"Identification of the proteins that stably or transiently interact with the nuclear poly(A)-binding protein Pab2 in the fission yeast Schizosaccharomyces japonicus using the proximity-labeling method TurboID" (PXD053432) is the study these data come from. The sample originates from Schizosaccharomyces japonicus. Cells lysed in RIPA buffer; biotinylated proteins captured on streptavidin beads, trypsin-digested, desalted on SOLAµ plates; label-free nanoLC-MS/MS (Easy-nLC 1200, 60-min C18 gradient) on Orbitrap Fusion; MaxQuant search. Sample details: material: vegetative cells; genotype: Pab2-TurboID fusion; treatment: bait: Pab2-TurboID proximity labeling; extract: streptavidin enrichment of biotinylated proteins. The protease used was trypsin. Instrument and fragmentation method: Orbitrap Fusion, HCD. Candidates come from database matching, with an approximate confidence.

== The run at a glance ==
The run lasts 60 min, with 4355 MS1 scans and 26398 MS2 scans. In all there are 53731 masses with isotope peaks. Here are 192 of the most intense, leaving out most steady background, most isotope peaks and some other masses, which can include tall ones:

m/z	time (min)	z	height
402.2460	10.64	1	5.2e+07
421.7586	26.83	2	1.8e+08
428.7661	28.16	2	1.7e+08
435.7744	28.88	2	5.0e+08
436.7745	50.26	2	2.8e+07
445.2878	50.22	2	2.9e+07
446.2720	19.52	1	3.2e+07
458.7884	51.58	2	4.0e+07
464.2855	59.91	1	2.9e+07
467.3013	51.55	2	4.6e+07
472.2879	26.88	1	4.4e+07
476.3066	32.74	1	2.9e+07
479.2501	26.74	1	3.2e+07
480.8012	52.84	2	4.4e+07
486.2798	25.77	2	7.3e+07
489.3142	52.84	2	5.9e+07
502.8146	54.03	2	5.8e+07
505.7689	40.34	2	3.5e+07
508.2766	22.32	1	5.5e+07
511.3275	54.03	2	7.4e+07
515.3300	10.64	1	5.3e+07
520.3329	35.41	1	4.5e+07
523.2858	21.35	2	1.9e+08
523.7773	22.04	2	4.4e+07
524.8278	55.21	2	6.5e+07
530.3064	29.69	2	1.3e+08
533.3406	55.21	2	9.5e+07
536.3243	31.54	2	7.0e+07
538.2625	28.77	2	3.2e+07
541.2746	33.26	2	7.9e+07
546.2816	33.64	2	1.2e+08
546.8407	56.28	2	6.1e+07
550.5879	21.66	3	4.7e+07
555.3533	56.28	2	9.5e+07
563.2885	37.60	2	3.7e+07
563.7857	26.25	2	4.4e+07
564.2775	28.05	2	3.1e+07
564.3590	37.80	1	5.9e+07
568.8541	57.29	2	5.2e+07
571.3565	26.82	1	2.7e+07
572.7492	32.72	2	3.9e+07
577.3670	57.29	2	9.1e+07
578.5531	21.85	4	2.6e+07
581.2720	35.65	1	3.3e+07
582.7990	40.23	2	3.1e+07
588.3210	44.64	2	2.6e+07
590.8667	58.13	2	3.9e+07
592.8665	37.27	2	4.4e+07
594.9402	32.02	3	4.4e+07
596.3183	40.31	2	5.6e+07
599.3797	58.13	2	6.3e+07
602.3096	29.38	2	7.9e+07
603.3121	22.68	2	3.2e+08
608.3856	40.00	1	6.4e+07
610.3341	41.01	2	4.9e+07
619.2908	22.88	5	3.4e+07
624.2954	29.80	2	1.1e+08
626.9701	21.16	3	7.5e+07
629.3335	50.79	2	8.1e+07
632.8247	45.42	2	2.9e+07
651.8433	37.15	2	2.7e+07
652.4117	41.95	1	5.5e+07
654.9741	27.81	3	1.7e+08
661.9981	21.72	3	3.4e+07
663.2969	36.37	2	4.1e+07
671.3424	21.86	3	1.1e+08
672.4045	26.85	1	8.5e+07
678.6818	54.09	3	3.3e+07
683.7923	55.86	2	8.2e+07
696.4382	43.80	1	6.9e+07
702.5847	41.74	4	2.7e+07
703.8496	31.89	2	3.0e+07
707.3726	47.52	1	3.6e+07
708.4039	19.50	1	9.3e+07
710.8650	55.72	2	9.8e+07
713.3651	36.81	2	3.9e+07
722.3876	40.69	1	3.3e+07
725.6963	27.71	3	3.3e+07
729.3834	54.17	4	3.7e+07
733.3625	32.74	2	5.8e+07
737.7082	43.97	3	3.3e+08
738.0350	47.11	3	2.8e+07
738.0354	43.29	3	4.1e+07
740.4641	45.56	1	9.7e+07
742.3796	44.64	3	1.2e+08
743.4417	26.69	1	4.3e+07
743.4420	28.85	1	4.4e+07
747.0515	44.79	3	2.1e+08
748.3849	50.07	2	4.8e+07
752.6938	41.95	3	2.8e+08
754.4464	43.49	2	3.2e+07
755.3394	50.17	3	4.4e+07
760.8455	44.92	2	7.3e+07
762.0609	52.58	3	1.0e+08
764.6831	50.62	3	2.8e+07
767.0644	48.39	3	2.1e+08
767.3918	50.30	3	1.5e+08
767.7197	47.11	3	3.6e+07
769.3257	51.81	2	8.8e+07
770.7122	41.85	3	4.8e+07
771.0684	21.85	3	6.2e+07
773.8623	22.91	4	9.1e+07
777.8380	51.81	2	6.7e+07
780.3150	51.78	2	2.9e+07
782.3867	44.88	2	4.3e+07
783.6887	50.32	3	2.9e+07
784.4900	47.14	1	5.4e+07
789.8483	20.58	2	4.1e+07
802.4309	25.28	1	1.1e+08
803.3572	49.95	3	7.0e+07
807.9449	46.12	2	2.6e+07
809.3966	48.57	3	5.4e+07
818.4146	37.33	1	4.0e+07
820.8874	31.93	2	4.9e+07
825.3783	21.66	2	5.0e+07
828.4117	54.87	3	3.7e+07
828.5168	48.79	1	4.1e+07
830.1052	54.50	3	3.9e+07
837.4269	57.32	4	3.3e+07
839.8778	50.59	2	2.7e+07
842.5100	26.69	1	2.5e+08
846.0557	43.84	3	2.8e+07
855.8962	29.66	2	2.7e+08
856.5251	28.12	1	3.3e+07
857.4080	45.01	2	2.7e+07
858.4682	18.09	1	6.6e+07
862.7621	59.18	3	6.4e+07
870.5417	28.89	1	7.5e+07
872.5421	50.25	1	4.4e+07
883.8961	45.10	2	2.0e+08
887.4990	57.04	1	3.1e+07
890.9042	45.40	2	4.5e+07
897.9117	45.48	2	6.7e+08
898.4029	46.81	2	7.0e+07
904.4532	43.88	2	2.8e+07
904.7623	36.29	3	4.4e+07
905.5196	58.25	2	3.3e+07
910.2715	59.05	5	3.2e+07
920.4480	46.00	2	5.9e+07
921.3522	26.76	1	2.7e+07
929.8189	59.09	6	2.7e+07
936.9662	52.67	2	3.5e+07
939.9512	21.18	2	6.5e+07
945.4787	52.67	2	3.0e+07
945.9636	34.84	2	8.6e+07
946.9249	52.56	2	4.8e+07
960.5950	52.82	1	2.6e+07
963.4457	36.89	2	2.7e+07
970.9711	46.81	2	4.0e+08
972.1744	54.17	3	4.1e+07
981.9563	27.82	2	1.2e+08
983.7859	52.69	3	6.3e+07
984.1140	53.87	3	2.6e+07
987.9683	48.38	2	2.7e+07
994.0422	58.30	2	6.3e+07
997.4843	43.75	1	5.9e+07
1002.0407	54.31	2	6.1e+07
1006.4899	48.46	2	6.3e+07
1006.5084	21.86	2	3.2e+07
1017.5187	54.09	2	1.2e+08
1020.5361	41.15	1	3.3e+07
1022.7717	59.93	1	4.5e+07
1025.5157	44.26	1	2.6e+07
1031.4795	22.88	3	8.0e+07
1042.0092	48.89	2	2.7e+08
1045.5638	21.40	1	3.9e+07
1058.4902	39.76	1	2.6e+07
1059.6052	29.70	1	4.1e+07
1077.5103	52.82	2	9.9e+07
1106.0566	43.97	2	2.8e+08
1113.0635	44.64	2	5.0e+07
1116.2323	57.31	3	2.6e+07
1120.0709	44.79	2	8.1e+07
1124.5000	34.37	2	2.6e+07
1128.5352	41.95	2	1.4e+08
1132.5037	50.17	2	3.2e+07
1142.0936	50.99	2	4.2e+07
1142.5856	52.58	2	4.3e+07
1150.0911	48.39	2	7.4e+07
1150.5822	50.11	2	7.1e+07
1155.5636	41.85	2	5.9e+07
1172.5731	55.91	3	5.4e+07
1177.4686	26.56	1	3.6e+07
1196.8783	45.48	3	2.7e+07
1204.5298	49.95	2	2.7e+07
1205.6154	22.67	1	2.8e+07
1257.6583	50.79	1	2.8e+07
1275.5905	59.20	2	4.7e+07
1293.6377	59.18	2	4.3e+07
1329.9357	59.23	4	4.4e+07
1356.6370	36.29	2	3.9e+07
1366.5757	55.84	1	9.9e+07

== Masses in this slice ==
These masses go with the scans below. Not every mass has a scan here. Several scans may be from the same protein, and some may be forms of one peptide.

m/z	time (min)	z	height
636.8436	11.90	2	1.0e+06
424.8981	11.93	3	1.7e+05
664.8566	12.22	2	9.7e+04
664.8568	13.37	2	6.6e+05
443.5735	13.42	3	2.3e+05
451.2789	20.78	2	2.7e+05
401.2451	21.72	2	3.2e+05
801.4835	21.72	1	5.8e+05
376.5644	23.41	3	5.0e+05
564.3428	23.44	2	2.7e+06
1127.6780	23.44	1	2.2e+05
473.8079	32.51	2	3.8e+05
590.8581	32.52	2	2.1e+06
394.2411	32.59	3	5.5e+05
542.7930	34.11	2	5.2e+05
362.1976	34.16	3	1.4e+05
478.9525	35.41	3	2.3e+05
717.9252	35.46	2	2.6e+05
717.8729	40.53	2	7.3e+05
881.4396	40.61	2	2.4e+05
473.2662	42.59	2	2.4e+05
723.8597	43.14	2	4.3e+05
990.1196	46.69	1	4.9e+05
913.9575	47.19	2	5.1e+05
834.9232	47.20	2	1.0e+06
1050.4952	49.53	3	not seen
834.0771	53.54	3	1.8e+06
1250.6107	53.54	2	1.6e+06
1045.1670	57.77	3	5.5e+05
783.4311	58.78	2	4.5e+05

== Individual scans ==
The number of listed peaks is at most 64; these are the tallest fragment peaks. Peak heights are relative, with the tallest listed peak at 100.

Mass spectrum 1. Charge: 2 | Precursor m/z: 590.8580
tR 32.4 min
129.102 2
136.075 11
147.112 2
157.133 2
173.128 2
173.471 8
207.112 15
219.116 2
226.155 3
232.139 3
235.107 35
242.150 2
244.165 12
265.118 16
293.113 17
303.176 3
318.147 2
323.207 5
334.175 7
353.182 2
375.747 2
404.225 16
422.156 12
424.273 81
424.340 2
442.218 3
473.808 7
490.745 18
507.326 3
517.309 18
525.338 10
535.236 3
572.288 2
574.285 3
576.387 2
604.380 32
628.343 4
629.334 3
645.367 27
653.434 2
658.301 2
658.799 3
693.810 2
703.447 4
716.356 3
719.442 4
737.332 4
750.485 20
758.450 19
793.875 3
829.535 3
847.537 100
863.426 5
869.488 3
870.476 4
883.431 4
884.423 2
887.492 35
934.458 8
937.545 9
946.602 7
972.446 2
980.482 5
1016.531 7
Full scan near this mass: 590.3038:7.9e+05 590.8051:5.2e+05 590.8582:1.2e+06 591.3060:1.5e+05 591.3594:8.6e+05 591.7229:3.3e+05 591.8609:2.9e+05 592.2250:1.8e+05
Putative peptide: SFVPPKPALPK
P(correct): 99%
Not ruled out: none found
What each peak is: y1 = 147.112; y2 = 244.165; y5 = 525.338; y6 = 653.434; y7 = 750.485; y7^2+ = 375.747; y8 = 847.537; y8^2+ = 424.273; y9 = 946.602; y9^2+ = 473.808; b2 = 235.107; b3 = 334.175; b9 = 937.545; y1-H2O = 129.102; y2-H2O = 226.155; b8-NH3^2+ = 404.225; a2 = 207.112; int. PPK = 323.207; int. PKPAL = 507.326; int. PPKPAL = 604.380
Looks chimeric with: YEELQITAGR/2 at m/z 590.30, with y2 = 232.139; b2 = 293.113; y3 = 303.176; b3 = 422.156; y5 = 517.309; b4 = 535.236; y6 = 645.367; y7 = 758.450; y8 = 887.492; y9 = 1016.531

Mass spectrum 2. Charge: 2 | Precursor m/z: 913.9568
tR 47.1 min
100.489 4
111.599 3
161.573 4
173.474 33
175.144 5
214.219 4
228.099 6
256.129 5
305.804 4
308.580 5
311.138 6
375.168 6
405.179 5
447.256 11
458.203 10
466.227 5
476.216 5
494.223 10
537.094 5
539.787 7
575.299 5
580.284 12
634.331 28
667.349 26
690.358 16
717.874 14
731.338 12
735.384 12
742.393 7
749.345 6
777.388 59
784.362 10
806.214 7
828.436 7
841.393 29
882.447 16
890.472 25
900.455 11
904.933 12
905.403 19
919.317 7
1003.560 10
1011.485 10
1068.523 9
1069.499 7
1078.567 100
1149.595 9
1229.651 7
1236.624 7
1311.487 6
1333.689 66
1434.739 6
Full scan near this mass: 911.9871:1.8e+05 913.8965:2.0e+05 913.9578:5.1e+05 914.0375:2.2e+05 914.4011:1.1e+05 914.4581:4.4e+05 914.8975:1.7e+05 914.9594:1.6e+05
Putative peptide: ASSFTPSAPVFTPSFQR
P(correct): 99%
Not ruled out: none found
What each peak is: y5 = 634.331; y6 = 735.384; y7 = 882.447; y9 = 1078.567; y9^2+ = 539.787; y10 = 1149.595; y10^2+ = 575.299; y11 = 1236.624; y12 = 1333.689; y12^2+ = 667.349; y13 = 1434.739; y13^2+ = 717.874; b5 = 494.223; b8 = 749.345; b3-H2O = 228.099; b4-H2O = 375.168; b5-H2O = 476.216; b8-H2O = 731.338; a5 = 466.227; int. PSA = 256.129

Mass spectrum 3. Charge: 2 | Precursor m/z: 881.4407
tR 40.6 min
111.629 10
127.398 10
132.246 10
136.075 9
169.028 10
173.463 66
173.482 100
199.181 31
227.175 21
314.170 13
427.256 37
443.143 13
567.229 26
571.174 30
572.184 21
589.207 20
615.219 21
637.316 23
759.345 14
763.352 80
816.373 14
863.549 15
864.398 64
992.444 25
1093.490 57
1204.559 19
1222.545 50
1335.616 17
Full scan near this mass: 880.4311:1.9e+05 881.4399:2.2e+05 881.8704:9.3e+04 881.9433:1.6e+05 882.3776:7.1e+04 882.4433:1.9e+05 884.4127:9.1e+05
Putative peptide: IIAELETQTPVC(cam)MEK
P(correct): 99%
Not ruled out: none found
What each peak is: y4 = 567.229; y6 = 763.352; y7 = 864.398; y8 = 992.444; y9 = 1093.490; y10 = 1222.545; y11 = 1335.616; b2 = 227.175; b4 = 427.256; y13-H2O^2+ = 759.345; y14-NH3^2+ = 816.373; a2 = 199.181; int. IAE = 314.170

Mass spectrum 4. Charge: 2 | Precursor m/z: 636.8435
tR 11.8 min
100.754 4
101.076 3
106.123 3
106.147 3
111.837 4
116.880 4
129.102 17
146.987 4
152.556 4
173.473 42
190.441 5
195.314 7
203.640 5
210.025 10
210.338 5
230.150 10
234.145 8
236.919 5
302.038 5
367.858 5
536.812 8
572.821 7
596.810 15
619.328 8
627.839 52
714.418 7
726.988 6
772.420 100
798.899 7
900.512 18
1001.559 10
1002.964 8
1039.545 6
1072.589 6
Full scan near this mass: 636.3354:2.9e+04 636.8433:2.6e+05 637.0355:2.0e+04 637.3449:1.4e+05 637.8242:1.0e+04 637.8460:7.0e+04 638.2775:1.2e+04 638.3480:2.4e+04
Putative peptide: EAATKPVAEAASK
P(correct): 90%
Not ruled out: none found
What each peak is: y2 = 234.145; y8 = 772.420; y9 = 900.512; y10 = 1001.559; y11 = 1072.589; y11^2+ = 536.812; b11 = 1039.545; y1-H2O = 129.102; p-H2O^2+ = 627.839; int. TK = 230.150

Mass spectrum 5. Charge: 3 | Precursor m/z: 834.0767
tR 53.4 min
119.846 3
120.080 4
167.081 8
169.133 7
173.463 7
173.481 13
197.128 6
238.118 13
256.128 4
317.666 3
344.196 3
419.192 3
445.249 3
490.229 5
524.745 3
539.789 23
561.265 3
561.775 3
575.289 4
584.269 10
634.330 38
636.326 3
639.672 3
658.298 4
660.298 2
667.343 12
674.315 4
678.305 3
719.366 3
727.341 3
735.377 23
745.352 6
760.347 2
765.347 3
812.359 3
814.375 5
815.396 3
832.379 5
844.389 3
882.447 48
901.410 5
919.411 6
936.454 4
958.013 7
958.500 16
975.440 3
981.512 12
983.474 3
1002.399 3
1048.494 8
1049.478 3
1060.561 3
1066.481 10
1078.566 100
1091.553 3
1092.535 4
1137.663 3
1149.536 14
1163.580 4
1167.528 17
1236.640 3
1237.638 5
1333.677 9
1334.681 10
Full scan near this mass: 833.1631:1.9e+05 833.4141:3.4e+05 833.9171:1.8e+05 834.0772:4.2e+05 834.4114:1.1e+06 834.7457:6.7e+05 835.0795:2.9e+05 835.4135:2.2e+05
Against scan 2, this peptide measures about 673.31 Da heavier. Shared peaks include that scan's y5, y6, y7, y9, y9^2+, y11, y12 and y12^2+. Moved by the same mass: that scan's b5 to 1167.528 (b12 here).
Putative peptide: APSFSPSASSFTPSAPVFTPSFQR
P(correct): 99%
Not ruled out: none found
What each peak is: y5 = 634.330; y5^2+ = 317.666; y6 = 735.377; y7 = 882.447; y8 = 981.512; y9 = 1078.566; y9^2+ = 539.789; y11 = 1236.640; y12 = 1333.677; y12^2+ = 667.343; b3 = 256.128; b5 = 490.229; b7 = 674.315; b8 = 745.352; b9 = 832.379; b10 = 919.411; b11 = 1066.481; b12 = 1167.528; y9-H2O = 1060.561; b3-H2O = 238.118; b8-H2O = 727.341; b9-H2O = 814.375; b10-H2O = 901.410; b12-H2O = 1149.536; int. PV-CO = 169.133; int. PV = 197.128; int. PVF = 344.196; int. PSFS = 419.192; immonium F = 120.080; y12 M+1 = 1334.681

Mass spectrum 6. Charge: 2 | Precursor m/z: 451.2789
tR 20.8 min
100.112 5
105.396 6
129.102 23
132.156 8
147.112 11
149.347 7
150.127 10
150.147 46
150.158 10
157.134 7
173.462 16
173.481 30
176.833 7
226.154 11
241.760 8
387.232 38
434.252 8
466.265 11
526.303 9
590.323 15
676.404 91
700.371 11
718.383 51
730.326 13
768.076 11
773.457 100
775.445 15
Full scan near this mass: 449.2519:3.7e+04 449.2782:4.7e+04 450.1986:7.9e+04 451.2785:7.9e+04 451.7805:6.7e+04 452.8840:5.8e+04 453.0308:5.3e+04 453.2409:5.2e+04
Putative peptide: KPPLFATK
P(correct): 95%
Not ruled out: none found
What each peak is: y1 = 147.112; y4 = 466.265; y6 = 676.404; y7 = 773.457; y7^2+ = 387.232; b2 = 226.154; y1-H2O = 129.102; int. PPLFA = 526.303

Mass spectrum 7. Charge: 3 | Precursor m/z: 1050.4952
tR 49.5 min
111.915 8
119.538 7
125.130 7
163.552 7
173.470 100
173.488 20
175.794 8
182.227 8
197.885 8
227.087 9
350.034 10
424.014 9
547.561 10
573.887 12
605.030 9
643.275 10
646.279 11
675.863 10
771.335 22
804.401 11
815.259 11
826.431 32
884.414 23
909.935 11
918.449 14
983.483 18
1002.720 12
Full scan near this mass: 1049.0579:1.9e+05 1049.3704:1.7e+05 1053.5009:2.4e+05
Putative peptide: KAEPVETAPAENLQEEVDSEVLQEM(ox)YGK
P(correct): 90%
Not ruled out: none found
What each peak is: y5 = 643.275; y6 = 771.335; y7 = 884.414; y8 = 983.483; b8 = 826.431; b15^2+ = 804.401; b17^2+ = 918.449; b17-NH3^2+ = 909.935

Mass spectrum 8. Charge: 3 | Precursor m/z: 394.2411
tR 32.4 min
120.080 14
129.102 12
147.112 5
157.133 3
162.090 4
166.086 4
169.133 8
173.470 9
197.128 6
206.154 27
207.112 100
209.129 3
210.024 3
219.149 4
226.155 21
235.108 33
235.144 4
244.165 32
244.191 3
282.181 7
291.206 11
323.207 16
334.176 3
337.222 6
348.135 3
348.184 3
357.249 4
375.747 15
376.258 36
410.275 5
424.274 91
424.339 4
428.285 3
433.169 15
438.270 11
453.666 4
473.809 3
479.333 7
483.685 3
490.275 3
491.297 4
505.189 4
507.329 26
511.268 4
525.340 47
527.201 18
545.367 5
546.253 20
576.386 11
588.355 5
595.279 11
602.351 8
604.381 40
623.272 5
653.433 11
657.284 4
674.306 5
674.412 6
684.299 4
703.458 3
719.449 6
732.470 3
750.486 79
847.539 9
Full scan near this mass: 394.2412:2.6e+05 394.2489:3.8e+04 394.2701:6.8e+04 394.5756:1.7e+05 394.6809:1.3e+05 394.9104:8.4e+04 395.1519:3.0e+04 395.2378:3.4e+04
Same neutral mass as scan 1, at another charge and at about the same time. Shared peaks include scan 1's y2, y5, y6, y7, y7^2+, y8, y8^2+ and y9^2+.
Putative peptide: SFVPPKPALPK
P(correct): 99%
Not ruled out: none found
What each peak is: y1 = 147.112; y2 = 244.165; y3 = 357.249; y4 = 428.285; y5 = 525.340; y6 = 653.433; y7 = 750.486; y7^2+ = 375.747; y8 = 847.539; y8^2+ = 424.274; y9^2+ = 473.809; b2 = 235.108; b3 = 334.176; y1-H2O = 129.102; y2-H2O = 226.155; y4-H2O = 410.275; a2 = 207.112; int. VP-CO = 169.133; int. VP = 197.128; int. PAL = 282.181; int. PPK = 323.207; int. PPKPA = 491.297; int. PKPAL = 507.329; int. PPKPAL = 604.381; immonium F = 120.080

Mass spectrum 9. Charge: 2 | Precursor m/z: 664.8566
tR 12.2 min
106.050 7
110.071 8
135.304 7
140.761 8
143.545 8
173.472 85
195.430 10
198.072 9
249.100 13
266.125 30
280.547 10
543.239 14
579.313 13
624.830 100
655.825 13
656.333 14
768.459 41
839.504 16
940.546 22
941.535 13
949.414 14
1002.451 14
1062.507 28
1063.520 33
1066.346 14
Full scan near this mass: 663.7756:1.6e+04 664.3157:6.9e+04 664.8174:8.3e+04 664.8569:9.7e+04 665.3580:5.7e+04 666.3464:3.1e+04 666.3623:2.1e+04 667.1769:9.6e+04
Putative peptide: TASETAPAKPEVK
P(correct): 90%
Not ruled out: none found
What each peak is: y7 = 768.459; y8 = 839.504; y9 = 940.546; b6-H2O = 543.239; p-NH3^2+ = 656.333

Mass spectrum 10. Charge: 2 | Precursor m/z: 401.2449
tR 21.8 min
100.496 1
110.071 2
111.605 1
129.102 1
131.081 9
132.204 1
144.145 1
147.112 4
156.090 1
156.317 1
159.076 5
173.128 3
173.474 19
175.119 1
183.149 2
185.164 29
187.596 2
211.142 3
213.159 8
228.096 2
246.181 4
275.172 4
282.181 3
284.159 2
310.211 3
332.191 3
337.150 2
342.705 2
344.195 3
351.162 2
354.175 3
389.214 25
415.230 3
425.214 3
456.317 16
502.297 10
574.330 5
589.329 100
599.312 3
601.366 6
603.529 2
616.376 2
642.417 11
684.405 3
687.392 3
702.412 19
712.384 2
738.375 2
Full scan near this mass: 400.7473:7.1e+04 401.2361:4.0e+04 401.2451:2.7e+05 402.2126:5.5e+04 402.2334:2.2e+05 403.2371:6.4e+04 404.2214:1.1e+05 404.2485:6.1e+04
Putative peptide: VLSIGGGAK
P(correct): 99%
Not ruled out: none found
What each peak is: y1 = 147.112; y3 = 275.172; y4 = 332.191; y5 = 389.214; y6 = 502.297; y7 = 589.329; y8 = 702.412; b2 = 213.159; y1-H2O = 129.102; y8-H2O = 684.405; y8-H2O^2+ = 342.705; b3-H2O = 282.181; a2 = 185.164

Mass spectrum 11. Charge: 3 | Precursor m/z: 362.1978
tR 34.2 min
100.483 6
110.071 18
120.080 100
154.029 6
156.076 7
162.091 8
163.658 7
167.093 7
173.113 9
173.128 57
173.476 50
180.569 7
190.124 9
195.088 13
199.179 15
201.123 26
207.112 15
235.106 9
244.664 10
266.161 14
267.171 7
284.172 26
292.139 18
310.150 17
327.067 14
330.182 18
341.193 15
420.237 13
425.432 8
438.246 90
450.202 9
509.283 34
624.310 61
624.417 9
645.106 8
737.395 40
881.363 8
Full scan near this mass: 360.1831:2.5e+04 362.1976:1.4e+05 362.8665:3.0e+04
Putative peptide: FSLLDAPGHK
P(correct): 99%
Not ruled out: none found
What each peak is: y2 = 284.172; y3 = 341.193; y4 = 438.246; y5 = 509.283; y6 = 624.310; y7 = 737.395; b2 = 235.106; y2-H2O = 266.161; y4-H2O = 420.237; b3-H2O = 330.182; a2 = 207.112; int. GH-CO = 167.093; int. SL-CO = 173.128; int. GH = 195.088; int. SL = 201.123; int. PGH = 292.139; immonium H = 110.071; immonium F = 120.080

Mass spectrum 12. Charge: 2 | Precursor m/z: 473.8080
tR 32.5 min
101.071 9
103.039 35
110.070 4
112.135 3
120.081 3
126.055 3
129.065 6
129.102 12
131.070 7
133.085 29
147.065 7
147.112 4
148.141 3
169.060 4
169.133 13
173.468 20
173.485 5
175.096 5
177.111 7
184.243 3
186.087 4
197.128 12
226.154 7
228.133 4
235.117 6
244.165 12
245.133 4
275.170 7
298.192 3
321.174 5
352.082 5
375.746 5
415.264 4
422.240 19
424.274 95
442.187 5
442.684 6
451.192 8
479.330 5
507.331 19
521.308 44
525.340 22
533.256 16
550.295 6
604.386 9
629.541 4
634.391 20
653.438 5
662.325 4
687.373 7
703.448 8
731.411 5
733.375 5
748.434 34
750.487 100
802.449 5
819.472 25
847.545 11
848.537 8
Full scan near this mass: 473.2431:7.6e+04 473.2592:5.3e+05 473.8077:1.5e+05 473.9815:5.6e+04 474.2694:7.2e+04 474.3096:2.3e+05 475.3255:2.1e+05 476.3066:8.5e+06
Relative to scan 1, this peptide measures about 234.10 Da lighter. The two peak together, so the shorter may have broken off the longer in the ion source. The peaks in common include scan 1's y1, y2, y5, y6, y7, y7^2+, y8 and y8^2+. Shifted by that mass: that scan's b9 to 703.448 (b7 here).
Putative peptide: VPPKPALPK
P(correct): 99%
Not ruled out: none found
What each peak is: y1 = 147.112; y2 = 244.165; y5 = 525.340; y6 = 653.438; y7 = 750.487; y7^2+ = 375.746; y8 = 847.545; y8^2+ = 424.274; b2 = 197.128; b7 = 703.448; y1-H2O = 129.102; y2-H2O = 226.154; a2 = 169.133; int. PKPAL = 507.331; int. PPKPAL = 604.386

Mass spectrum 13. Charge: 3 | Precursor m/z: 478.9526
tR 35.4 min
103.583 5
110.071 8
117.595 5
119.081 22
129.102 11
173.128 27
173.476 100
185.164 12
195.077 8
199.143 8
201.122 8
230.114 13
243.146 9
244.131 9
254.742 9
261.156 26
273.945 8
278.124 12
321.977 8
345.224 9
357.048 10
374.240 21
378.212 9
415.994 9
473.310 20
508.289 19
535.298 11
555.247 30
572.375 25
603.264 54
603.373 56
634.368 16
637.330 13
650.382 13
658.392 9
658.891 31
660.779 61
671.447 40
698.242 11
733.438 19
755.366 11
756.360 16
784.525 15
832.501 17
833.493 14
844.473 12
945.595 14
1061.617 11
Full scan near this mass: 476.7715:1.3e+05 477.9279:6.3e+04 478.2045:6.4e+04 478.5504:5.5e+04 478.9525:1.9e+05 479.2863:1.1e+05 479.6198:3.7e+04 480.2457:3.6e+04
Putative peptide: TQGINHLVVVINK
P(correct): 99%
Not ruled out: none found
What each peak is: y2 = 261.156; y3 = 374.240; y4 = 473.310; y5 = 572.375; y6 = 671.447; y7 = 784.525; y11^2+ = 603.373; b2 = 230.114; b10 = 1061.617; y1-H2O = 129.102; y2-H2O = 243.146; y2-NH3 = 244.131; y12-NH3^2+ = 658.891; immonium H = 110.071

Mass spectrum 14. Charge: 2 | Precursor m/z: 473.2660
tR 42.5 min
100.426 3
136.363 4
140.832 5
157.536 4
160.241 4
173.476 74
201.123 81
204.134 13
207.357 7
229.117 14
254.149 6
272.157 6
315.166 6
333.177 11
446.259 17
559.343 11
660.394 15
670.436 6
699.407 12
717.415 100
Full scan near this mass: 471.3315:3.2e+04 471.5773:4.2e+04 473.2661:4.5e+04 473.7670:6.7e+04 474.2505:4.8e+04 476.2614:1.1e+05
Putative peptide: DLGTILEGK
P(correct): 99%
Not ruled out: none found
What each peak is: y2 = 204.134; y3 = 333.177; y4 = 446.259; y5 = 559.343; y6 = 660.394; y7 = 717.415; b2 = 229.117; y3-H2O = 315.166; y7-H2O = 699.407; a2 = 201.123

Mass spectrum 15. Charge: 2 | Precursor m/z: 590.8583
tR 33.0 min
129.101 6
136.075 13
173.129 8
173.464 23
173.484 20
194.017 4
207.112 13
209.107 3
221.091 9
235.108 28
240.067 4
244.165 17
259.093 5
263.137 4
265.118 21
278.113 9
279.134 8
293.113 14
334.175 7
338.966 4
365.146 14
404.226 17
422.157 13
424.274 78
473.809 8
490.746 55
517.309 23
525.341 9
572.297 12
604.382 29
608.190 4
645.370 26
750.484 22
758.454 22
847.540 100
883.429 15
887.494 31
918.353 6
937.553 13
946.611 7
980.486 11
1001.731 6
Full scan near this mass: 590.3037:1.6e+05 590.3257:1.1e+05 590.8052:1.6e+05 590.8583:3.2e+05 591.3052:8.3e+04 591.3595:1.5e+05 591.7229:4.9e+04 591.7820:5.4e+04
The same neutral mass as scan 8, at another charge. The peaks in common include scan 8's b2, b3, y2, y5, y7, y8, y8^2+ and y9^2+.
Putative peptide: SFVPPKPALPK
P(correct): 99%
Not ruled out: none found
What each peak is: y2 = 244.165; y5 = 525.341; y7 = 750.484; y8 = 847.540; y8^2+ = 424.274; y9 = 946.611; y9^2+ = 473.809; b2 = 235.108; b3 = 334.175; b9 = 937.553; y1-H2O = 129.101; b8-NH3^2+ = 404.226; a2 = 207.112; int. PPKPAL = 604.382

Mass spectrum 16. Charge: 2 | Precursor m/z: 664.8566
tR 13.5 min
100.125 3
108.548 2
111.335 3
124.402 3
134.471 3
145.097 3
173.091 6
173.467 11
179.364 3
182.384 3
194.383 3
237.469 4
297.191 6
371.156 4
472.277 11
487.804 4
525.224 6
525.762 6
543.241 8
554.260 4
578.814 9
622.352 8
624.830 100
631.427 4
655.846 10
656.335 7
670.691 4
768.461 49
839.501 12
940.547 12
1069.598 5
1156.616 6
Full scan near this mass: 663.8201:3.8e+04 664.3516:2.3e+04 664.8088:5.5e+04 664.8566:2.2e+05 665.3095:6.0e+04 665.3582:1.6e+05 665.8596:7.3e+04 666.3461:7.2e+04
Same precursor as scan 9. Recurring here: scan 9's y7, y8 and y9.
Putative peptide: TASETAPAKPEVK
P(correct): 99%
Not ruled out: none found
What each peak is: y4 = 472.277; y7 = 768.461; y8 = 839.501; y9 = 940.547; y10 = 1069.598; y11 = 1156.616; y11^2+ = 578.814; b2 = 173.091; b4-H2O = 371.156; b6-H2O = 543.241; a2 = 145.097; p-H2O^2+ = 655.846; p-NH3^2+ = 656.335; int. PAK = 297.191; int. PAKPEV = 622.352

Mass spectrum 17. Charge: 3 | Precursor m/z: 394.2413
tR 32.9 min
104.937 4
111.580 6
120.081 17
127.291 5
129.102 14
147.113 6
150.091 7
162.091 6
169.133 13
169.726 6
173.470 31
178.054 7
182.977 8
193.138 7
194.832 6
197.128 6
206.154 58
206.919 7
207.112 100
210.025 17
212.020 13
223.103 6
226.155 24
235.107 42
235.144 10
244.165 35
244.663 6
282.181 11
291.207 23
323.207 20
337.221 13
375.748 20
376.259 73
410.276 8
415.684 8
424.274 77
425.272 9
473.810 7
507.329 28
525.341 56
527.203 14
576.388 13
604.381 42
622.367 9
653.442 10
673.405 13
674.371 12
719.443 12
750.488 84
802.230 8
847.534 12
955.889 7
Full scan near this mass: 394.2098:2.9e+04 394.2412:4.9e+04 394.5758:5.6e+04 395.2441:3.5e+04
The same neutral mass as scan 15, in a different charge state and at about the same time. Shared peaks include that scan's b2, y2, y5, y7, y8, y8^2+ and y9^2+.
Putative peptide: SFVPPKPALPK
P(correct): 99%
Not ruled out: none found
What each peak is: y1 = 147.113; y2 = 244.165; y5 = 525.341; y6 = 653.442; y7 = 750.488; y7^2+ = 375.748; y8 = 847.534; y8^2+ = 424.274; y9^2+ = 473.810; b2 = 235.107; y1-H2O = 129.102; y2-H2O = 226.155; y4-H2O = 410.276; a2 = 207.112; int. VP-CO = 169.133; int. VP = 197.128; int. PAL = 282.181; int. PPK = 323.207; int. PKPAL = 507.329; int. PPKPAL = 604.381; immonium F = 120.081

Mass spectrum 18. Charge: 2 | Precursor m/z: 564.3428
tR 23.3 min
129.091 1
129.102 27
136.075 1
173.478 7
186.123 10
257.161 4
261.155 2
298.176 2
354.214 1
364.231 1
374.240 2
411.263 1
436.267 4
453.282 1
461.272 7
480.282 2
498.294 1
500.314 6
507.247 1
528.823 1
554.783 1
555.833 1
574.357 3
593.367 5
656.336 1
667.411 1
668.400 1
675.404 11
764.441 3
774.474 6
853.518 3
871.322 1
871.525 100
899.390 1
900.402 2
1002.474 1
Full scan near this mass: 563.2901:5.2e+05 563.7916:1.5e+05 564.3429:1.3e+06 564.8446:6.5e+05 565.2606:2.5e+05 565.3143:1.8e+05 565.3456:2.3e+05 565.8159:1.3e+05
Putative peptide: AGKPVTISIGGK
P(correct): 99%
Not ruled out: none found
What each peak is: y3 = 261.155; y4 = 374.240; y5 = 461.272; y6 = 574.357; y7 = 675.404; y8 = 774.474; y9 = 871.525; y9^2+ = 436.267; y10^2+ = 500.314; y11^2+ = 528.823; b3 = 257.161; b4 = 354.214; b5 = 453.282; b7 = 667.411; y1-H2O = 129.102; y2-H2O = 186.123; y9-H2O = 853.518; p-NH3^2+ = 555.833; int. PVT = 298.176; int. PVTI = 411.263; int. PVTIS = 498.294

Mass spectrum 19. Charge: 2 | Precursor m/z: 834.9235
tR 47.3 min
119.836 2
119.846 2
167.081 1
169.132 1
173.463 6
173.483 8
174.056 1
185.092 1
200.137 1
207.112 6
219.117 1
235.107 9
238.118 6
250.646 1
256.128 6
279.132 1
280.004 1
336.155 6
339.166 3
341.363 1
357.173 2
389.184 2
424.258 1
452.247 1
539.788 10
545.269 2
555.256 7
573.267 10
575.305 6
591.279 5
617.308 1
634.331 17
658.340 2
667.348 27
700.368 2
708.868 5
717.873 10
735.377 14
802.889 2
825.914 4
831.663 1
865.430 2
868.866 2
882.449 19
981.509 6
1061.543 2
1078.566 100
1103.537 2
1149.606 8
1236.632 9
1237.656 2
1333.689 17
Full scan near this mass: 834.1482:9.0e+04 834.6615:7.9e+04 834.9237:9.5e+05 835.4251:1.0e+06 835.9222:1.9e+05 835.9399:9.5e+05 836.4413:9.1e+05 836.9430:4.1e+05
Compared with scan 2, the neutral mass is about 158.07 Da lighter. The two peak together, so the shorter may have broken off the longer in the ion source. The peaks in common include scan 2's y9, y9^2+, y10, y10^2+, y11, y12, y12^2+ and y13^2+. Shifted by that mass: that scan's b5 to 336.155 (b3 here), b8 to 591.279 (b6 here).
Putative peptide: SFTPSAPVFTPSFQR
P(correct): 99%
Not ruled out: none found
What each peak is: y5 = 634.331; y6 = 735.377; y7 = 882.449; y8 = 981.509; y9 = 1078.566; y9^2+ = 539.788; y10 = 1149.606; y10^2+ = 575.305; y11 = 1236.632; y12 = 1333.689; y12^2+ = 667.348; y13^2+ = 717.873; b2 = 235.107; b3 = 336.155; b6 = 591.279; y5-NH3 = 617.308; y9-NH3 = 1061.543; y12-H2O^2+ = 658.340; y13-H2O^2+ = 708.868; b6-H2O = 573.267; a2 = 207.112; p-H2O^2+ = 825.914; int. PS-H2O = 167.081; int. PS = 185.092; int. PSA-H2O = 238.118; int. PSA = 256.128; int. PSAPV = 452.247

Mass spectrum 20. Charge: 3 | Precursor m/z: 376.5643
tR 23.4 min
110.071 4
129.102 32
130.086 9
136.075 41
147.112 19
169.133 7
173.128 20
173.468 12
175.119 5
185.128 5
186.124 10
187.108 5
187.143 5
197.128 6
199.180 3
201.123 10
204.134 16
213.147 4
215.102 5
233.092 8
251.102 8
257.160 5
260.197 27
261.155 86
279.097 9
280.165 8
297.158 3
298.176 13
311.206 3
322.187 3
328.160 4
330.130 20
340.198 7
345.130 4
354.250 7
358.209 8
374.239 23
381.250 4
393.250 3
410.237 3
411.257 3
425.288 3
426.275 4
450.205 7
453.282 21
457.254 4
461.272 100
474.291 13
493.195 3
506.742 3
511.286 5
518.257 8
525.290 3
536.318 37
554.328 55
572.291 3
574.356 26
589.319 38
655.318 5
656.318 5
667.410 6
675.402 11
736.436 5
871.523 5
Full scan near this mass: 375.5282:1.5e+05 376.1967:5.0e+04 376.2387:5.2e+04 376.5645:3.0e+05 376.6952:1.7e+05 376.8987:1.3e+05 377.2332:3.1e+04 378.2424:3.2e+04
Same neutral mass as scan 18, at another charge and at about the same time. The peaks in common include scan 18's b5, b7, y3, y4, y5, y6, y7 and y9.
Putative peptide: AGKPVTISIGGK
P(correct): 99%
Not ruled out: none found
What each peak is: y1 = 147.112; y2 = 204.134; y3 = 261.155; y4 = 374.239; y5 = 461.272; y6 = 574.356; y7 = 675.402; y9 = 871.523; b3 = 257.160; b5 = 453.282; b6 = 554.328; b7 = 667.410; y1-H2O = 129.102; y1-NH3 = 130.086; y2-H2O = 186.124; y2-NH3 = 187.108; b6-H2O = 536.318; b8-H2O = 736.436; a5 = 425.288; int. PV-CO = 169.133; int. VT-CO = 173.128; int. PV = 197.128; int. VT = 201.123; int. PVT-H2O = 280.165; int. PVT = 298.176; int. PVTI = 411.257

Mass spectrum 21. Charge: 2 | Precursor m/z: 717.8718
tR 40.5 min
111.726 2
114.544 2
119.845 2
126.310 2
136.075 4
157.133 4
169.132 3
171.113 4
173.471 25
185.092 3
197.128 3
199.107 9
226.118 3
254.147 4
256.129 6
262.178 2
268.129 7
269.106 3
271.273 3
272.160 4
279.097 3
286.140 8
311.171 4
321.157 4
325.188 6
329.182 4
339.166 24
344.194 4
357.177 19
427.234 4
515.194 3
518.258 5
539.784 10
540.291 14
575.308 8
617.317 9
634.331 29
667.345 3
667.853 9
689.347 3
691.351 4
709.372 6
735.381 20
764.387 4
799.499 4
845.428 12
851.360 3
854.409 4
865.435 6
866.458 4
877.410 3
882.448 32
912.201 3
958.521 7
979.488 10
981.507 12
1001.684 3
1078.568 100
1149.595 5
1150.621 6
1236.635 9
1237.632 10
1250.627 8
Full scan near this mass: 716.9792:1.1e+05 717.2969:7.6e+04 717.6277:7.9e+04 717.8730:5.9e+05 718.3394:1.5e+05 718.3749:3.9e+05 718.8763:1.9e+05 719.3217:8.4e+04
Relative to scan 19, this peptide measures about 234.10 Da lighter. Shared peaks include scan 19's y7, y8, y9, y9^2+, y10, y10^2+, y11 and y12^2+. Moved by the same mass: scan 19's b6 to 357.177 (b4 here).
Putative peptide: TPSAPVFTPSFQR
P(correct): 99%
Not ruled out: none found
What each peak is: y5 = 634.331; y6 = 735.381; y7 = 882.448; y8 = 981.507; y9 = 1078.568; y9^2+ = 539.784; y10 = 1149.595; y10^2+ = 575.308; y11 = 1236.635; y12^2+ = 667.345; b2 = 199.107; b3 = 286.140; b4 = 357.177; b3-H2O = 268.129; b4-H2O = 339.166; a2 = 171.113; a4 = 329.182; int. PV-CO = 169.132; int. PS = 185.092; int. PV = 197.128; int. PSA = 256.129; int. PVF = 344.194; y11 M+1 = 1237.632

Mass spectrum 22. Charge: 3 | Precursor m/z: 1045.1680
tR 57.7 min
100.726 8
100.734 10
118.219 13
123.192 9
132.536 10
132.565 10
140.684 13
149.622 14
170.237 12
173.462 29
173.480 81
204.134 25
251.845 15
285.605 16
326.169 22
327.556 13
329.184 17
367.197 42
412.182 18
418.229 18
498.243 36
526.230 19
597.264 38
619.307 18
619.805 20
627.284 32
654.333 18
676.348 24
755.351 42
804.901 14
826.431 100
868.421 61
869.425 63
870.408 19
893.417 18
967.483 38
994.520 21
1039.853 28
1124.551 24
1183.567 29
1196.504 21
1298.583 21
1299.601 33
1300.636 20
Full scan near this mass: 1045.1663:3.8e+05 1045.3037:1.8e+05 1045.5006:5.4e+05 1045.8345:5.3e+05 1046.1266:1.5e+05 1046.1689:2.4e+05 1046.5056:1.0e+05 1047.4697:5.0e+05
Compared with scan 7, this peptide measures about 15.98 Da lighter. Recurring here: that scan's b8. Moved by the same mass: scan 7's y5 to 627.284, y6 to 755.351, y7 to 868.421, y8 to 967.483.
Putative peptide: KAEPVETAPAENLQEEVDSEVLQEMYGK
P(correct): 99%
Not ruled out: none found
What each peak is: y2 = 204.134; y3 = 367.197; y4 = 498.243; y5 = 627.284; y6 = 755.351; y7 = 868.421; y8 = 967.483; y10 = 1183.567; y11 = 1298.583; b3 = 329.184; b6 = 654.333; b8 = 826.431; b10 = 994.520; b12^2+ = 619.307; b21-H2O^2+ = 1124.551; int. EPV = 326.169; int. PAEN = 412.182; b12^2+ M+1 = 619.805; y7 M+1 = 869.425

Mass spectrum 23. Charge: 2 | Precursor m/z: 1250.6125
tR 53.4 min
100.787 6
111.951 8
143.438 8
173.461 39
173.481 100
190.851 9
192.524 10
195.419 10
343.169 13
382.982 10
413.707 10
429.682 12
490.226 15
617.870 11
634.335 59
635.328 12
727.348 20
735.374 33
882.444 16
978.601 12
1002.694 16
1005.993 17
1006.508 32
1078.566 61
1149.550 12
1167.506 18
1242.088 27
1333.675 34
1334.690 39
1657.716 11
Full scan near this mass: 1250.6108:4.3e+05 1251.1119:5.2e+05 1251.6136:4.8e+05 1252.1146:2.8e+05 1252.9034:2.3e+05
The same neutral mass as scan 5, at another charge and at about the same time. Recurring here: that scan's b5, b12, y5, y6, y7, y9 and y12.
Putative peptide: APSFSPSASSFTPSAPVFTPSFQR
P(correct): 90%
Not ruled out: none found
What each peak is: y5 = 634.335; y6 = 735.374; y7 = 882.444; y9 = 1078.566; y12 = 1333.675; y19^2+ = 1005.993; b5 = 490.226; b12 = 1167.506; b8-H2O = 727.348; p-NH3^2+ = 1242.088

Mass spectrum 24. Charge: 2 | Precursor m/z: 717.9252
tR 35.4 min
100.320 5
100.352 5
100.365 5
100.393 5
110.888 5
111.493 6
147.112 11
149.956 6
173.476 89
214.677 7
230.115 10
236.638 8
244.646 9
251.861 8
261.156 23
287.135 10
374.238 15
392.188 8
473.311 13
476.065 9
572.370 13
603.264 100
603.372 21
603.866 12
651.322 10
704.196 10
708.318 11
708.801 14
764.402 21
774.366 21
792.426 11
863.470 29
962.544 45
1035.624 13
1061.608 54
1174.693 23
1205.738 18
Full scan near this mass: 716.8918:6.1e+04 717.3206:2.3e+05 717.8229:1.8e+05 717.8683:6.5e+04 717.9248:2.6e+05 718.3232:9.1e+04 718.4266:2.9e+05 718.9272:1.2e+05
The same neutral mass as scan 13, in a different charge state and at about the same time. Recurring here: that scan's b2, b10, y2, y3, y4, y5 and y11^2+.
Putative peptide: TQGINHLVVVINK
P(correct): 99%
Not ruled out: none found
What each peak is: y1 = 147.112; y2 = 261.156; y3 = 374.238; y4 = 473.311; y5 = 572.370; y9 = 1035.624; y11 = 1205.738; y11^2+ = 603.372; b2 = 230.115; b3 = 287.135; b6 = 651.322; b7 = 764.402; b8 = 863.470; b9 = 962.544; b10 = 1061.608; b11 = 1174.693

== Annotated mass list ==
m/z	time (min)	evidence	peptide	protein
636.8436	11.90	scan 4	EAATKPVAEAASK	sup35
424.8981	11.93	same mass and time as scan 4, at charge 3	EAATKPVAEAASK	sup35
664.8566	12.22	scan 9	TASETAPAKPEVK	sup35
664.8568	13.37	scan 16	TASETAPAKPEVK	sup35
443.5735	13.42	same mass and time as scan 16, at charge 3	TASETAPAKPEVK	sup35
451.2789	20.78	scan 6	KPPLFATK	sup35
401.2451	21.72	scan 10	VLSIGGGAK	sup35
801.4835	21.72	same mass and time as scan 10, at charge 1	VLSIGGGAK	sup35
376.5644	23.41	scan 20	AGKPVTISIGGK	sup35
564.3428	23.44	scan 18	AGKPVTISIGGK	sup35
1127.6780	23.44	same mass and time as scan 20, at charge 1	AGKPVTISIGGK	sup35
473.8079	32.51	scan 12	VPPKPALPK	sup35
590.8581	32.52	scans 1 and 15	SFVPPKPALPK	sup35
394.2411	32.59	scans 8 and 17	SFVPPKPALPK	sup35
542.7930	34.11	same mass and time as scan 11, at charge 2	FSLLDAPGHK	sup35
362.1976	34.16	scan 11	FSLLDAPGHK	sup35
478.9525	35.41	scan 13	TQGINHLVVVINK	sup35
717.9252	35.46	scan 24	TQGINHLVVVINK	sup35
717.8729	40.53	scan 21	TPSAPVFTPSFQR	sup35
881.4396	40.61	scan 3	IIAELETQTPVC(cam)MEK	sup35
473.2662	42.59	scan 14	DLGTILEGK	sup35
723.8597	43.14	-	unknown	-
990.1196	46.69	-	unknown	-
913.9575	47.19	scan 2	ASSFTPSAPVFTPSFQR	sup35
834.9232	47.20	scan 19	SFTPSAPVFTPSFQR	sup35
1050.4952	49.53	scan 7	KAEPVETAPAENLQEEVDSEVLQEM(ox)YGK	sup35
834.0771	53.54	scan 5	APSFSPSASSFTPSAPVFTPSFQR	sup35
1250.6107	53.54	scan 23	APSFSPSASSFTPSAPVFTPSFQR	sup35
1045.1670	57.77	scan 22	KAEPVETAPAENLQEEVDSEVLQEMYGK	sup35
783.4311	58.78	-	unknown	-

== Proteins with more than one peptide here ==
- Scans 1, 2, 3, 4, 5, 6, 7, 8, 9, 10, 11, 12, 13, 14, 15, 16, 17, 18, 19, 20, 21, 22, 23 and 24: 16 peptides of Eukaryotic peptide chain release factor GTP-binding subunit (sup35, B6JYN0). These scans cover residues 27-50, 107-117, 120-140, 148-173, 210-237, 319-328, 374-386, 480-488, 609-616 and 620-634 of its 663 residues.